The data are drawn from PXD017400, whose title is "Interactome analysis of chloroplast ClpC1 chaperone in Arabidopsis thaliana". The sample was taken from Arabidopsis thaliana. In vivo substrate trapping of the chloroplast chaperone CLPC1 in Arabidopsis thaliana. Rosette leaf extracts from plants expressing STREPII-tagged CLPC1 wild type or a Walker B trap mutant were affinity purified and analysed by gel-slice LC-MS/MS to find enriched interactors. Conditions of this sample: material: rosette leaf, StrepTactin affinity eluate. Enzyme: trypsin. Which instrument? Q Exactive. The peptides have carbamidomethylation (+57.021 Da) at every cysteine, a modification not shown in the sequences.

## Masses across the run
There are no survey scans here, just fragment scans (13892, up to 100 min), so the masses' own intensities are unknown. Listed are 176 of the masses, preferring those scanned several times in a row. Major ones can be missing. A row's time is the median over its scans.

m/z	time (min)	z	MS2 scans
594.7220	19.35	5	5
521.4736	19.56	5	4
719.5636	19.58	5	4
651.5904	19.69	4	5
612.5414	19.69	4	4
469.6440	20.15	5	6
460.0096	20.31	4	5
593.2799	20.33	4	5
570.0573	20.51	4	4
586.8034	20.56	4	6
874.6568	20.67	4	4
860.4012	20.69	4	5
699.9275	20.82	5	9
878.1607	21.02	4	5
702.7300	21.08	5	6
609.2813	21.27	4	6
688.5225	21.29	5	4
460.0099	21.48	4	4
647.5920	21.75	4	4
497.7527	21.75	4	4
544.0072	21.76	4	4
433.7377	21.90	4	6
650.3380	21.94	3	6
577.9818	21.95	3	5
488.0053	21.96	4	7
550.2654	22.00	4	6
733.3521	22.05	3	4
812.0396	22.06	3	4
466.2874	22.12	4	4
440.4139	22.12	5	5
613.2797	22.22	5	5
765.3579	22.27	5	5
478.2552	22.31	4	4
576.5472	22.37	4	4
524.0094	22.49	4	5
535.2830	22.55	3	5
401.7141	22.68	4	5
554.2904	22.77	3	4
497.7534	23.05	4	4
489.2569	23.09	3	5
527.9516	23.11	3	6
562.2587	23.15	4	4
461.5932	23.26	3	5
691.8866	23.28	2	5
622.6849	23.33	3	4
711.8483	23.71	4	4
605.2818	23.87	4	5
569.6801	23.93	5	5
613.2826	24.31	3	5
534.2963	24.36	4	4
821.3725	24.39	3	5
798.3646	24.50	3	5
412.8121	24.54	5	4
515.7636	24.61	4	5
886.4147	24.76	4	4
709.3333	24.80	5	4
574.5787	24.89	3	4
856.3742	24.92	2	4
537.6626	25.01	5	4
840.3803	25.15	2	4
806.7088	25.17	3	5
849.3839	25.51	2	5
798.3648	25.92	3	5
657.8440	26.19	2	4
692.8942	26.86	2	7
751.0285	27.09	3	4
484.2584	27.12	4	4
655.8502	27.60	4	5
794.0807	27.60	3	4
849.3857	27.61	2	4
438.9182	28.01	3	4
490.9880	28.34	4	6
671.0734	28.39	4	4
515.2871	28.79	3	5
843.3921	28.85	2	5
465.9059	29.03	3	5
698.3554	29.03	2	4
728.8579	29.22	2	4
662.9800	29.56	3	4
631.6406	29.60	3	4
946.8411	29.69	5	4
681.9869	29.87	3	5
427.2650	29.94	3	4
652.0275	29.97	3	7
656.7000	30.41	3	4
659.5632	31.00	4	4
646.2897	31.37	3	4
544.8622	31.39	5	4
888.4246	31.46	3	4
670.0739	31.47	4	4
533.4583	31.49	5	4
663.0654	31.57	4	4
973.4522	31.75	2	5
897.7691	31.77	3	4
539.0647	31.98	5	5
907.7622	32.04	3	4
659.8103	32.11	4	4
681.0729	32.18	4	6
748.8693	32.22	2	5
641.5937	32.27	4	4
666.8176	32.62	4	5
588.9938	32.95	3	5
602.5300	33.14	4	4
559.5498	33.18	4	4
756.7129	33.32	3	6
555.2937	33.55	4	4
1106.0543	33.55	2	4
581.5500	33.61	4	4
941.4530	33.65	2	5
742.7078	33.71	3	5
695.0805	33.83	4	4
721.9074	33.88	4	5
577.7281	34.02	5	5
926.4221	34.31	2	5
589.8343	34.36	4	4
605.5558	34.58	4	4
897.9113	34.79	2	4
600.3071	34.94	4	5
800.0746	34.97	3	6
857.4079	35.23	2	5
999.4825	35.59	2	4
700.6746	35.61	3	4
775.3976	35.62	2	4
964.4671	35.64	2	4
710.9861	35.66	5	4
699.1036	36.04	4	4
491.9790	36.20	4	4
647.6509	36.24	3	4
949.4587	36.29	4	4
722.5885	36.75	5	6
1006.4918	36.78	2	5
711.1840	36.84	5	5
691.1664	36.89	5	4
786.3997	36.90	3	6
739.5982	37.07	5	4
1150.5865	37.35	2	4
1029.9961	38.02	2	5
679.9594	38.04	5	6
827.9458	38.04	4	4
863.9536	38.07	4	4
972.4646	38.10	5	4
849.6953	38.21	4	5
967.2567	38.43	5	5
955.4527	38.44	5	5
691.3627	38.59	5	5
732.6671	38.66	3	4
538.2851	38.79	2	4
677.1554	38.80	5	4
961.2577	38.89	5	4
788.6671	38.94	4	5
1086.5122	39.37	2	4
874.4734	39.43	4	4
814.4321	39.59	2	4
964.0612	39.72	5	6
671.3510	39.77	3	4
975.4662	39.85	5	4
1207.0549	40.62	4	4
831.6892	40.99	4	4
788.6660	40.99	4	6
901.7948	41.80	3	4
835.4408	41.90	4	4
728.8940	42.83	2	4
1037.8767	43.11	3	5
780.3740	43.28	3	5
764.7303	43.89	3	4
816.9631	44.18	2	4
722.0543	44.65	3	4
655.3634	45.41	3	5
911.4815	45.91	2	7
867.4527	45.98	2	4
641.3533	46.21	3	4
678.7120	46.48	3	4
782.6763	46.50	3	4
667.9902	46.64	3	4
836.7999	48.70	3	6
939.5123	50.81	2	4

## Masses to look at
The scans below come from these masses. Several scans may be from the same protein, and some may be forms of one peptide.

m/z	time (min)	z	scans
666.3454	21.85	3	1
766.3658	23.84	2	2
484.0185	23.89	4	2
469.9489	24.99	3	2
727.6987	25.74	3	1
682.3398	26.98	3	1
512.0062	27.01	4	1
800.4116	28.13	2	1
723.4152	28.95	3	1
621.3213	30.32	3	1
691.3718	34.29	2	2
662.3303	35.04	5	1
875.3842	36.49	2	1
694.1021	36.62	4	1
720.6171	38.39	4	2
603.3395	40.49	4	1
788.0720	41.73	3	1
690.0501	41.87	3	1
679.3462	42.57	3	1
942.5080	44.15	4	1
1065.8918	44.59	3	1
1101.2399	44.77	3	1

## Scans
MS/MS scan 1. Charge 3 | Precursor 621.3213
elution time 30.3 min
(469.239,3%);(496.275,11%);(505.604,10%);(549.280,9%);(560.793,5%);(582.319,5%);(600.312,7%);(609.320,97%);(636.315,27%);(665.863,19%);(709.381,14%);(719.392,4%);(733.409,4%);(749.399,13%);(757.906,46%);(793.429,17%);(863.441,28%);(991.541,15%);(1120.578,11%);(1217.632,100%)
Candidates, best first:
1) EFAPSIPEKNISCLTR, probability 99%
What each peak is:
469.239,int PEKN
496.275,y8^2+
505.604,y13^3+
549.280,y4
560.793,y9^2+
600.312,y10-H2O^2+
609.320,y10^2+
636.315,y5
665.863,y11^2+
709.381,y12^2+
749.399,y6
757.906,y13^2+
793.429,y14^2+
863.441,y7
991.541,y8
1120.578,y9
1217.632,y10

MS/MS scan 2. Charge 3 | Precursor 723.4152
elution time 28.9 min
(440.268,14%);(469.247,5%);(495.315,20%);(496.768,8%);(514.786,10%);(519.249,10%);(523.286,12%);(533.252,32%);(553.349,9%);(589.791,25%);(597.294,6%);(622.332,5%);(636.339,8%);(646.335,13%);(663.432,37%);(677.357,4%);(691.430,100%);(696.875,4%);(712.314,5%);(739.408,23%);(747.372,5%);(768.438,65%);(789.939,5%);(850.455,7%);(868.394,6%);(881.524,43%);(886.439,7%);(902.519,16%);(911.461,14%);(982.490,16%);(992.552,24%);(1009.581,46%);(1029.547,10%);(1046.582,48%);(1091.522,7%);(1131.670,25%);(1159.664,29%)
Candidates, best first:
1) AGRPIPVPNSGIQISQLGHVK, probability 90%
What each peak is:
440.268,y4
514.786,b11-H2O^2+
553.349,y5
663.432,a7
691.430,b7
739.408,y14^2+
768.438,y7
881.524,y8
902.519,b9
992.552,y9-NH3
1009.581,y9
1029.547,b11-NH3
1046.582,b11
1131.670,a12
1159.664,b12

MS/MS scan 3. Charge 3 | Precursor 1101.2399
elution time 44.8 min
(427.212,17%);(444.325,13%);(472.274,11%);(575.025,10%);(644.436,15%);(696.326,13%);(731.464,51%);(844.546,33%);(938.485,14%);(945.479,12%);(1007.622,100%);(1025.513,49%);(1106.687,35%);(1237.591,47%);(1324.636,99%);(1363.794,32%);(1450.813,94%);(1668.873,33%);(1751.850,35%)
Candidates, best first:
1) IFGAGGGLGHASPDSPTLDTSEQVYISSLALLK, probability 90%
What each peak is:
444.325,y4
644.436,y6
731.464,y7
844.546,y8
938.485,b11
1007.622,y9
1025.513,b12
1106.687,y10
1237.591,b14
1324.636,b15
1363.794,y12
1450.813,y13

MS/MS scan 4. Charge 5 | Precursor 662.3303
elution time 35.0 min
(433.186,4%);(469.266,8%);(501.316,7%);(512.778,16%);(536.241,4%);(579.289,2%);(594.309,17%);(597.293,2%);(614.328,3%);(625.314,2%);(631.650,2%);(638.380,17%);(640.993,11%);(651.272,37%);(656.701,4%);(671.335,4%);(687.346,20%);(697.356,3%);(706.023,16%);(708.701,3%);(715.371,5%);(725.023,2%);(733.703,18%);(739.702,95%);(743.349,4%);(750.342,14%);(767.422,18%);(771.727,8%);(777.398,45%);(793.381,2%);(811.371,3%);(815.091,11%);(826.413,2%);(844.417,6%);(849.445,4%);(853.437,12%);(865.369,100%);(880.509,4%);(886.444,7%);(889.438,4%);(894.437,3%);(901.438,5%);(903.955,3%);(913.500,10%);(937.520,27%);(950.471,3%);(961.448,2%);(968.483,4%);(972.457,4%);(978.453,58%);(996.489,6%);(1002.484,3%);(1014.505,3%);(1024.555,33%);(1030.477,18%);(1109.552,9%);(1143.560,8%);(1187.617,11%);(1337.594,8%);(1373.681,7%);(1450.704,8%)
Candidates, best first:
1) TRYDDVDLITIRENTEGEYSGLEHQVVR, probability 99%
What each peak is:
433.186,b7^2+
469.266,y8^2+
501.316,y4
512.778,y9^2+
536.241,b4
594.309,y10^2+
638.380,y5
651.272,b5
687.346,y12^2+
706.023,y18^3+
739.702,y19^3+
743.349,y13-NH3^2+
750.342,b6
767.422,y6
777.398,y20^3+
793.381,y14-H2O^2+
815.091,y21^3+
844.417,b14-NH3^2+
853.437,y22^3+
865.369,b7
880.509,y7
937.520,y8
978.453,b8
996.489,b17^2+
1024.555,y9
1187.617,y10
1373.681,y12

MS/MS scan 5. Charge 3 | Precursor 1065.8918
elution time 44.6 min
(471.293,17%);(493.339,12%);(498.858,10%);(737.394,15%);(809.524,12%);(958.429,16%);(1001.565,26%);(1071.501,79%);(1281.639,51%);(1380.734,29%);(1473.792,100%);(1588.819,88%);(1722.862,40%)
Candidates, best first:
1) DQSPGTRSEIPIVQVDPVFEGLDGGVGSLVK, probability 60%
2) none of these, probability 40%
What each peak is:
737.394,y15^2+
958.429,b9
1001.565,y11
1071.501,b10
1281.639,b12
1473.792,y15
1588.819,y16
1722.862,b16

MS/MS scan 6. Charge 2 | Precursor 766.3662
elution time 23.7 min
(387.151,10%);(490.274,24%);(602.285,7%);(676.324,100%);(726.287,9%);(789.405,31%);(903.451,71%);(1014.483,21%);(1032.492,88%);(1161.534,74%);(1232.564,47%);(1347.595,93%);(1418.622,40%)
Candidates, best first:
1) IADAEENLGESEVR, probability 99%
What each peak is:
387.151,int ADAE
676.324,y6
726.287,b7-NH3
789.405,y7
903.451,y8
1014.483,y9-H2O
1032.492,y9
1161.534,y10
1232.564,y11
1347.595,y12
1418.622,y13

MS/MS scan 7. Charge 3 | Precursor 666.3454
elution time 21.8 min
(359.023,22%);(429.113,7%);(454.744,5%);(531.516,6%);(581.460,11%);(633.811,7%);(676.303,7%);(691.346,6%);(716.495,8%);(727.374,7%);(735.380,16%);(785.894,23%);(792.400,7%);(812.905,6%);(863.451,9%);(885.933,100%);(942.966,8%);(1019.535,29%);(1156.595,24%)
Candidates, best first:
1) IIAETGAGQHGVATATVCAR(me), probability 35%
2) none of these, probability 65%
What each peak is:
633.811,y12-H2O^2+
691.346,y6
735.380,y15^2+
785.894,y16^2+
792.400,y7
863.451,y8
885.933,y18^2+
1019.535,y10
1156.595,y11

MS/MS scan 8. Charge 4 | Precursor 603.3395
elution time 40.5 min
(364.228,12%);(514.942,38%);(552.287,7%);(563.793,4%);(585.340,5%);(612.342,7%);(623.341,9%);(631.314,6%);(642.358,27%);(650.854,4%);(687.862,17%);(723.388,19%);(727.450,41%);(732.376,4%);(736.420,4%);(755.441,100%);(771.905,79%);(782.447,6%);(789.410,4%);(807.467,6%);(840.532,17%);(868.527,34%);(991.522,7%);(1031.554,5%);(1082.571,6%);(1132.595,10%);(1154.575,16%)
Candidates, best first:
1) VSRLEGIIPALETSHALAYLEK, probability 99%
What each peak is:
514.942,y14^3+
585.340,b5
623.341,y5
631.314,y11^2+
642.358,b6
687.862,y12^2+
723.388,y13^2+
727.450,a7
736.420,y6
755.441,b7
771.905,y14^2+
807.467,y7
840.532,a8
868.527,b8
1031.554,y9
1132.595,y10

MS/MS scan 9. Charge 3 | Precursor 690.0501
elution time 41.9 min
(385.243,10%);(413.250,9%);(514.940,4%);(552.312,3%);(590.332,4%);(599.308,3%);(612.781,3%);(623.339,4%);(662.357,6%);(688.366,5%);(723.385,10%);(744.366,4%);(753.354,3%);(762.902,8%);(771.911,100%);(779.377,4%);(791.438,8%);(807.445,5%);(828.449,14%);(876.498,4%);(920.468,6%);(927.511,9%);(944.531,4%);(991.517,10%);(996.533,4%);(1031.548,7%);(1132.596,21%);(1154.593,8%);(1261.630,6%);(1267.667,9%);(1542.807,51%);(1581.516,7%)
Relative to scan 8, the neutral mass is about 342.20 Da lighter. Shared peaks include scan 8's y5, y9, y10, y13^2+ and y14^2+.
Candidates, best first:
1) LEGIIPALETSHALAYLEK, probability 99%
What each peak is:
552.312,y4
590.332,y16^3+
623.339,y5
723.385,y13^2+
762.902,y14-H2O^2+
771.911,y14^2+
807.445,y7
828.449,y15^2+
944.531,y8
1031.548,y9
1132.596,y10
1261.630,y11
1542.807,y14

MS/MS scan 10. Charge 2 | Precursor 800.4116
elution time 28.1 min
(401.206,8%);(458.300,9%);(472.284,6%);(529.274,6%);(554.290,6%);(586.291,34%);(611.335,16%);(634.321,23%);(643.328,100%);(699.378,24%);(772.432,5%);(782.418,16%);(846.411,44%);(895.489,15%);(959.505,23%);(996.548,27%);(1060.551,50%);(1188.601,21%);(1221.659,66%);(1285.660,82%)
Candidates, best first:
1) SINPQTIM(ox)LGQEPR, probability 99%
What each peak is:
401.206,y3
529.274,y4
586.291,y5
611.335,y11-CH4SO^2+
634.321,y11-H2O^2+
643.328,y11^2+
699.378,y6
782.418,y7-CH4SO
846.411,y7
959.505,y8
996.548,y9-CH4SO
1060.551,y9
1188.601,y10
1221.659,y11-CH4SO
1285.660,y11

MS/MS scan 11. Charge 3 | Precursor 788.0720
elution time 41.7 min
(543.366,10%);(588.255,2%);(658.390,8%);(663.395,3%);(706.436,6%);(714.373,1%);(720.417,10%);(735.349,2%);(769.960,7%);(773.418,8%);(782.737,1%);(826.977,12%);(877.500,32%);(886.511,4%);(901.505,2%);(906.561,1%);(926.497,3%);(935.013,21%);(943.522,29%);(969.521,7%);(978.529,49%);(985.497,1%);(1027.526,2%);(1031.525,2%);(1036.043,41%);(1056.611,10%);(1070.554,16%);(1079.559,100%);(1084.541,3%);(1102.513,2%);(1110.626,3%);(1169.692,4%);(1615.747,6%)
Candidates, best first:
1) GFSDSDTNVNRLLGLDDALALR, probability 99%
What each peak is:
543.366,y5
588.255,b11-H2O^2+
658.390,y6
663.395,y12^2+
720.417,y13^2+
769.960,y14^2+
773.418,y7
826.977,y15^2+
877.500,y16^2+
926.497,y9-NH3
935.013,y17^2+
943.522,y9
969.521,y18-H2O^2+
978.529,y18^2+
1027.526,y19-NH3^2+
1036.043,y19^2+
1056.611,y10
1070.554,y20-H2O^2+
1079.559,y20^2+
1169.692,y11

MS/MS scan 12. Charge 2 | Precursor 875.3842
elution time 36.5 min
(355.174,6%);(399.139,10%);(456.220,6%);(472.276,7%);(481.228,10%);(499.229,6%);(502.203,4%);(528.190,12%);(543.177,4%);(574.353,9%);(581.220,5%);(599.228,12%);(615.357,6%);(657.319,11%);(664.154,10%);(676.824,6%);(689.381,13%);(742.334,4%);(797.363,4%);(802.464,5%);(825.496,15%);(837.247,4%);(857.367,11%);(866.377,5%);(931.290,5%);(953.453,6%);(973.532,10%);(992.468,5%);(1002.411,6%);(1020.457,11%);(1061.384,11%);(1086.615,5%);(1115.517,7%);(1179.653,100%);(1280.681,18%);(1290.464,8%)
Candidates, best first: not identified

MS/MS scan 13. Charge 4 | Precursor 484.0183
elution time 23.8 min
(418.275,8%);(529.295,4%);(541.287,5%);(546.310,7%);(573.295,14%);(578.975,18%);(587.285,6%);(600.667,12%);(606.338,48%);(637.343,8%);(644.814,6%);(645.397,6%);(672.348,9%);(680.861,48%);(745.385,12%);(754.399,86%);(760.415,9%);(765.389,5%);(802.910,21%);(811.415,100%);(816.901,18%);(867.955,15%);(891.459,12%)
Candidates, best first:
1) VVLNFSGRGDKDVQTVAK, probability 90%
What each peak is:
529.295,y5-NH3
541.287,y15^3+
578.975,y16^3+
637.343,y12^2+
645.397,y6
672.348,y13-NH3^2+
680.861,y13^2+
745.385,y14-H2O^2+
754.399,y14^2+
760.415,y7
802.910,y15-NH3^2+
811.415,y15^2+
867.955,y16^2+

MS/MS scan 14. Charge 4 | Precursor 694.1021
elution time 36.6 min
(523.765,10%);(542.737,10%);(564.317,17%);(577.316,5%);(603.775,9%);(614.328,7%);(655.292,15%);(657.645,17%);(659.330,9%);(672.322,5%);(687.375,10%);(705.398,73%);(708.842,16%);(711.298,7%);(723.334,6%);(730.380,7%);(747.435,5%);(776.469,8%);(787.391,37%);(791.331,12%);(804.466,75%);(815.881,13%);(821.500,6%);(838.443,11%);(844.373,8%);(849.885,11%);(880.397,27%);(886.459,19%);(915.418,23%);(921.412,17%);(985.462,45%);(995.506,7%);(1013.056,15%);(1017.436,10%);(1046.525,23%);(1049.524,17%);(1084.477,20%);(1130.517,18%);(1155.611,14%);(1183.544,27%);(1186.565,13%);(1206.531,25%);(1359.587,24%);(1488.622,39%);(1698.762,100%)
Candidates, best first:
1) KVFTTAGVPIEWEEHYVGTEIDPR, probability 90%
What each peak is:
687.375,b7-H2O
705.398,b7
730.380,y6
776.469,a8
787.391,y7
804.466,b8
815.881,y13^2+
880.397,y14^2+
886.459,y8
985.462,y16^2+
1049.524,y9
1186.565,y10

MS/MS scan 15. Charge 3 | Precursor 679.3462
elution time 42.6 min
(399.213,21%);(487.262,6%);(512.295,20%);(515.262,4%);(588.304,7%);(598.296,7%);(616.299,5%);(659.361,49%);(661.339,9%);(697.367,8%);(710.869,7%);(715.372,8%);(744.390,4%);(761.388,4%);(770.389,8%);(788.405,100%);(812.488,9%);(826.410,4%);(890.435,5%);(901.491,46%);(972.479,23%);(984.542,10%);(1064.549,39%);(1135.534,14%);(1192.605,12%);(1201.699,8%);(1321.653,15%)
Candidates, best first:
1) (pyro)-QKQFTVEQYIEFLSHR, probability 99%
What each peak is:
399.213,y3
512.295,y4
515.262,b4
588.304,y9-NH3^2+
598.296,b5-H2O
616.299,b5
659.361,y5
661.339,y10^2+
697.367,b6-H2O
710.869,y11^2+
715.372,b6
761.388,y12^2+
770.389,y6-H2O
788.405,y6
826.410,b7-H2O
890.435,y14-NH3^2+
901.491,y7
972.479,b8
1064.549,y8
1135.534,b9
1192.605,y9
1321.653,y10

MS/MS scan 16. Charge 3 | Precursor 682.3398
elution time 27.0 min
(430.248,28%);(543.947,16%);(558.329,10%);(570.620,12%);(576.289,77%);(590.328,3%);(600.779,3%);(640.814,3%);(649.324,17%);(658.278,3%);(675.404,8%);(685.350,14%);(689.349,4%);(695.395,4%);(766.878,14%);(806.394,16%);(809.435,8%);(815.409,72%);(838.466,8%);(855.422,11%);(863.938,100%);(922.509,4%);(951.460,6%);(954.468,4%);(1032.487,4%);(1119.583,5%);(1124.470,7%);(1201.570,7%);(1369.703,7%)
Candidates, best first:
1) GNFPPYGENFINHKPTGR, probability 99%
What each peak is:
430.248,y4
558.329,y5
576.289,y15^3+
658.278,int PPYGEN
685.350,y12^2+
695.395,y6
766.878,y13^2+
806.394,y14-H2O^2+
809.435,y7
815.409,y14^2+
855.422,y15-NH3^2+
863.938,y15^2+
922.509,y8
1369.703,y12

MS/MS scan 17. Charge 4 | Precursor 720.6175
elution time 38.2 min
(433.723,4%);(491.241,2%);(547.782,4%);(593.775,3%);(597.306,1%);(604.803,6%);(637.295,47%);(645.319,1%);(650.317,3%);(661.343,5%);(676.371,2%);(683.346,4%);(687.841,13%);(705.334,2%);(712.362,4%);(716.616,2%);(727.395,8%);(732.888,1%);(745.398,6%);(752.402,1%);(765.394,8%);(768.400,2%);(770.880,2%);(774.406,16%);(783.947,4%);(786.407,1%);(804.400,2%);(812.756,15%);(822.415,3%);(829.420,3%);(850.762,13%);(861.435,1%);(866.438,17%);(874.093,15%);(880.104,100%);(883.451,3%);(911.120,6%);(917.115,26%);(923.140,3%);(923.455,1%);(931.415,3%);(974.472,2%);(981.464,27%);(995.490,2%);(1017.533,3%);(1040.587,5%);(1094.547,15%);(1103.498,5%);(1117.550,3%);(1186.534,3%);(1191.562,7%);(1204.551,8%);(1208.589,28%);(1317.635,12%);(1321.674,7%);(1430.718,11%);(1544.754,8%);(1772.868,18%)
Candidates, best first:
1) QGVEKMDGPPKFLMLNLNEIESSFR, probability 60%
2) none of these, probability 40%
What each peak is:
491.241,y8^2+
547.782,y9^2+
604.803,y10^2+
661.343,y11^2+
752.402,b20^3+
770.880,b14-H2O^2+
774.406,y13-H2O^2+
981.464,y8
1094.547,y9
1191.562,y10-NH3
1208.589,y10
1321.674,y11

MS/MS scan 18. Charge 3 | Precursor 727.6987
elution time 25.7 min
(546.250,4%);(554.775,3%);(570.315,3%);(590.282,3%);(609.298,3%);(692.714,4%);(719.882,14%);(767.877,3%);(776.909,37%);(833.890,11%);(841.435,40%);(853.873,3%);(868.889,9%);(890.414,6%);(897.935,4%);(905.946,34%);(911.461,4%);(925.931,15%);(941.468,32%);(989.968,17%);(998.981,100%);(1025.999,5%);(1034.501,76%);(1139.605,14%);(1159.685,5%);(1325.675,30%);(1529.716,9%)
Candidates, best first:
1) IADAEENLGESEVREAHLAK, probability 99%
What each peak is:
570.315,y10^2+
719.882,y13^2+
776.909,y14^2+
841.435,y15^2+
905.946,y16^2+
925.931,b17^2+
941.468,y17^2+
989.968,y18-H2O^2+
998.981,y18^2+
1025.999,y19-NH3^2+
1034.501,y19^2+
1139.605,y10
1325.675,y12

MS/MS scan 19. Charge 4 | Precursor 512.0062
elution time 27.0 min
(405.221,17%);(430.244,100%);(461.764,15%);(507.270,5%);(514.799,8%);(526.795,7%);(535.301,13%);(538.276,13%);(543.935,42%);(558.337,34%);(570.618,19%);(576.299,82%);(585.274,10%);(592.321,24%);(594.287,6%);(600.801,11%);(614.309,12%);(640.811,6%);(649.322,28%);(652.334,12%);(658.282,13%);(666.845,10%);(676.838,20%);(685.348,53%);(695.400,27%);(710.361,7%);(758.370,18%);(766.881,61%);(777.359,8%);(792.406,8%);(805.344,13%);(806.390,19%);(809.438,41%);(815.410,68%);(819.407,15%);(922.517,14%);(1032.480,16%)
Same neutral mass as scan 16, in a different charge state and at about the same time. Shared peaks include scan 16's y5, y6, y7, y8, y12^2+, y13^2+, y14^2+ and y15^3+.
Candidates, best first:
1) GNFPPYGENFINHKPTGR, probability 99%
What each peak is:
405.221,y7^2+
430.244,y4
461.764,y8^2+
526.795,y9-NH3^2+
535.301,y9^2+
543.935,y14^3+
558.337,y5
576.299,y15^3+
592.321,y10^2+
658.282,int PPYGEN
676.838,y12-NH3^2+
685.348,y12^2+
695.400,y6
758.370,y13-NH3^2+
766.881,y13^2+
792.406,y7-NH3
806.390,y14-H2O^2+
809.438,y7
815.410,y14^2+
922.517,y8

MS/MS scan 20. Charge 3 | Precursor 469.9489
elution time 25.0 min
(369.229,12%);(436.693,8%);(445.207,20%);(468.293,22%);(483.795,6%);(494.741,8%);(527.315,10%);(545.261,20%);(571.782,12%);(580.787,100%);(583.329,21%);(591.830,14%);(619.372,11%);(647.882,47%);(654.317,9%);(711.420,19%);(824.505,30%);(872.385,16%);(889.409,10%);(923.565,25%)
Candidates, best first:
1) IGAGSVVLKDVPPR, probability 99%
What each peak is:
369.229,y3
468.293,y4
583.329,y5
619.372,y12^2+
647.882,y13^2+
711.420,y6
824.505,y7
923.565,y8

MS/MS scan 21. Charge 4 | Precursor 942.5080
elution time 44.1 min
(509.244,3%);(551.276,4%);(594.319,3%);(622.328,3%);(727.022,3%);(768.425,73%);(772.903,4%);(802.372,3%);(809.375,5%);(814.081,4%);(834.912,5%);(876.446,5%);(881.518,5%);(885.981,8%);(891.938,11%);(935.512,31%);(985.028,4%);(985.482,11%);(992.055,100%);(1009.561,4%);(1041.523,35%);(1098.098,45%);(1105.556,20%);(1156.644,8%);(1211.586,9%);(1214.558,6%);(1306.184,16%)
Candidates, best first:
1) LLVPDHIPRPPYVESGVLPDISSEFQIPGPEGIAK, probability 60%
2) none of these, probability 40%
What each peak is:
768.425,y8
881.518,y9
885.981,b16^2+
935.512,b17^2+
992.055,b18^2+
1009.561,y10
1098.098,b20^2+
1156.644,y11
1306.184,b24^2+

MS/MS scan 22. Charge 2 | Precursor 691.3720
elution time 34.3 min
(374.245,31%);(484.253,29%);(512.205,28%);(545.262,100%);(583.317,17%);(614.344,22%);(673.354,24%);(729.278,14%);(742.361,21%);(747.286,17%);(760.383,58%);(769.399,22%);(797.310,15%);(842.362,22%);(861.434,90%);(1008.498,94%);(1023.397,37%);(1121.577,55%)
Candidates, best first:
1) LFLFTSKPEATQ, probability 99%
What each peak is:
374.245,b3
545.262,y5
673.354,y6
742.361,y7-H2O
760.383,y7
861.434,y8
1008.498,y9
1121.577,y10

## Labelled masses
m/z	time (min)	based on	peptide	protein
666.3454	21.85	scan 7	IIAETGAGQHGVATATVCAR(me) (only a guess)	TSB1 (or a close relative), if the peptide is right
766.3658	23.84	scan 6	IADAEENLGESEVR	RPN7
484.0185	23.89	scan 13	VVLNFSGRGDKDVQTVAK	TSB1
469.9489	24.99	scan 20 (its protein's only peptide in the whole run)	IGAGSVVLKDVPPR	SAT3 (rests on one peptide)
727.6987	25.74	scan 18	IADAEENLGESEVREAHLAK	RPN7
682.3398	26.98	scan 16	GNFPPYGENFINHKPTGR	At5g45950
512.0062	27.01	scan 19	GNFPPYGENFINHKPTGR	At5g45950
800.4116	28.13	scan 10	SINPQTIM(ox)LGQEPR	RPN11
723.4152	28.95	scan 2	AGRPIPVPNSGIQISQLGHVK	CSP41B
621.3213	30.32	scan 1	EFAPSIPEKNISCLTR	MDH1
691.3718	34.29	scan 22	LFLFTSKPEATQ	PDE331
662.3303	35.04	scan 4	TRYDDVDLITIRENTEGEYSGLEHQVVR	IDH5
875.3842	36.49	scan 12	no label	-
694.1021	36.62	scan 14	KVFTTAGVPIEWEEHYVGTEIDPR	IDH5
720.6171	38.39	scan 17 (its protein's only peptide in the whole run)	QGVEKMDGPPKFLMLNLNEIESSFR (uncertain)	hypothetical protein (A0A7G2E9Q5), if the peptide is right (rests on one peptide)
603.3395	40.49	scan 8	VSRLEGIIPALETSHALAYLEK	TSB1
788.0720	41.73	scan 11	GFSDSDTNVNRLLGLDDALALR	PDE331
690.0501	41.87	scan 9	LEGIIPALETSHALAYLEK	TSB1
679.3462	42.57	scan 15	(pyro)-QKQFTVEQYIEFLSHR	At5g45950
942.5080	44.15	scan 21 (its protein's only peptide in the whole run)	LLVPDHIPRPPYVESGVLPDISSEFQIPGPEGIAK (uncertain)	Methionine aminopeptidase (A0A7G2DUE0), if the peptide is right (rests on one peptide)
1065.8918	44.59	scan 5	DQSPGTRSEIPIVQVDPVFEGLDGGVGSLVK (uncertain)	APR2, if the peptide is right
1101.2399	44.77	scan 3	IFGAGGGLGHASPDSPTLDTSEQVYISSLALLK	RPN11

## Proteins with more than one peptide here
- Scans 3 and 10: 2 peptides of 26S proteasome non-ATPase regulatory subunit 14 homolog (RPN11, Q9LT08). These scans cover residues 7-39 and 161-174 of its 308 residues.
- Scans 4 and 14: 2 peptides of Isocitrate dehydrogenase [NAD] catalytic subunit 5, mitochondrial (IDH5, Q945K7). These scans cover residues 64-87 and 147-174 of its 374 residues.
- Scans 6 and 18: 2 peptides of 26S proteasome non-ATPase regulatory subunit 6 homolog (RPN7, Q93Y35). These scans cover residues 86-105 of its 387 residues.
- Scans 8, 9 and 13: 3 peptides of Tryptophan synthase beta chain 1, chloroplastic (TSB1, P14671). These scans cover residues 417-438 and 449-466 of its 470 residues. Scan 7 may belong here too.
- Scans 11 and 22: 2 peptides of Expressed protein (PDE331, Q9ZU48). These scans cover residues 176-187 and 216-237 of its 720 residues.
- Scans 15, 16 and 19: 2 peptides of GDSL esterase/lipase At5g45950 (At5g45950, Q9FJ41). These scans cover residues 63-80 and 191-206 of its 357 residues.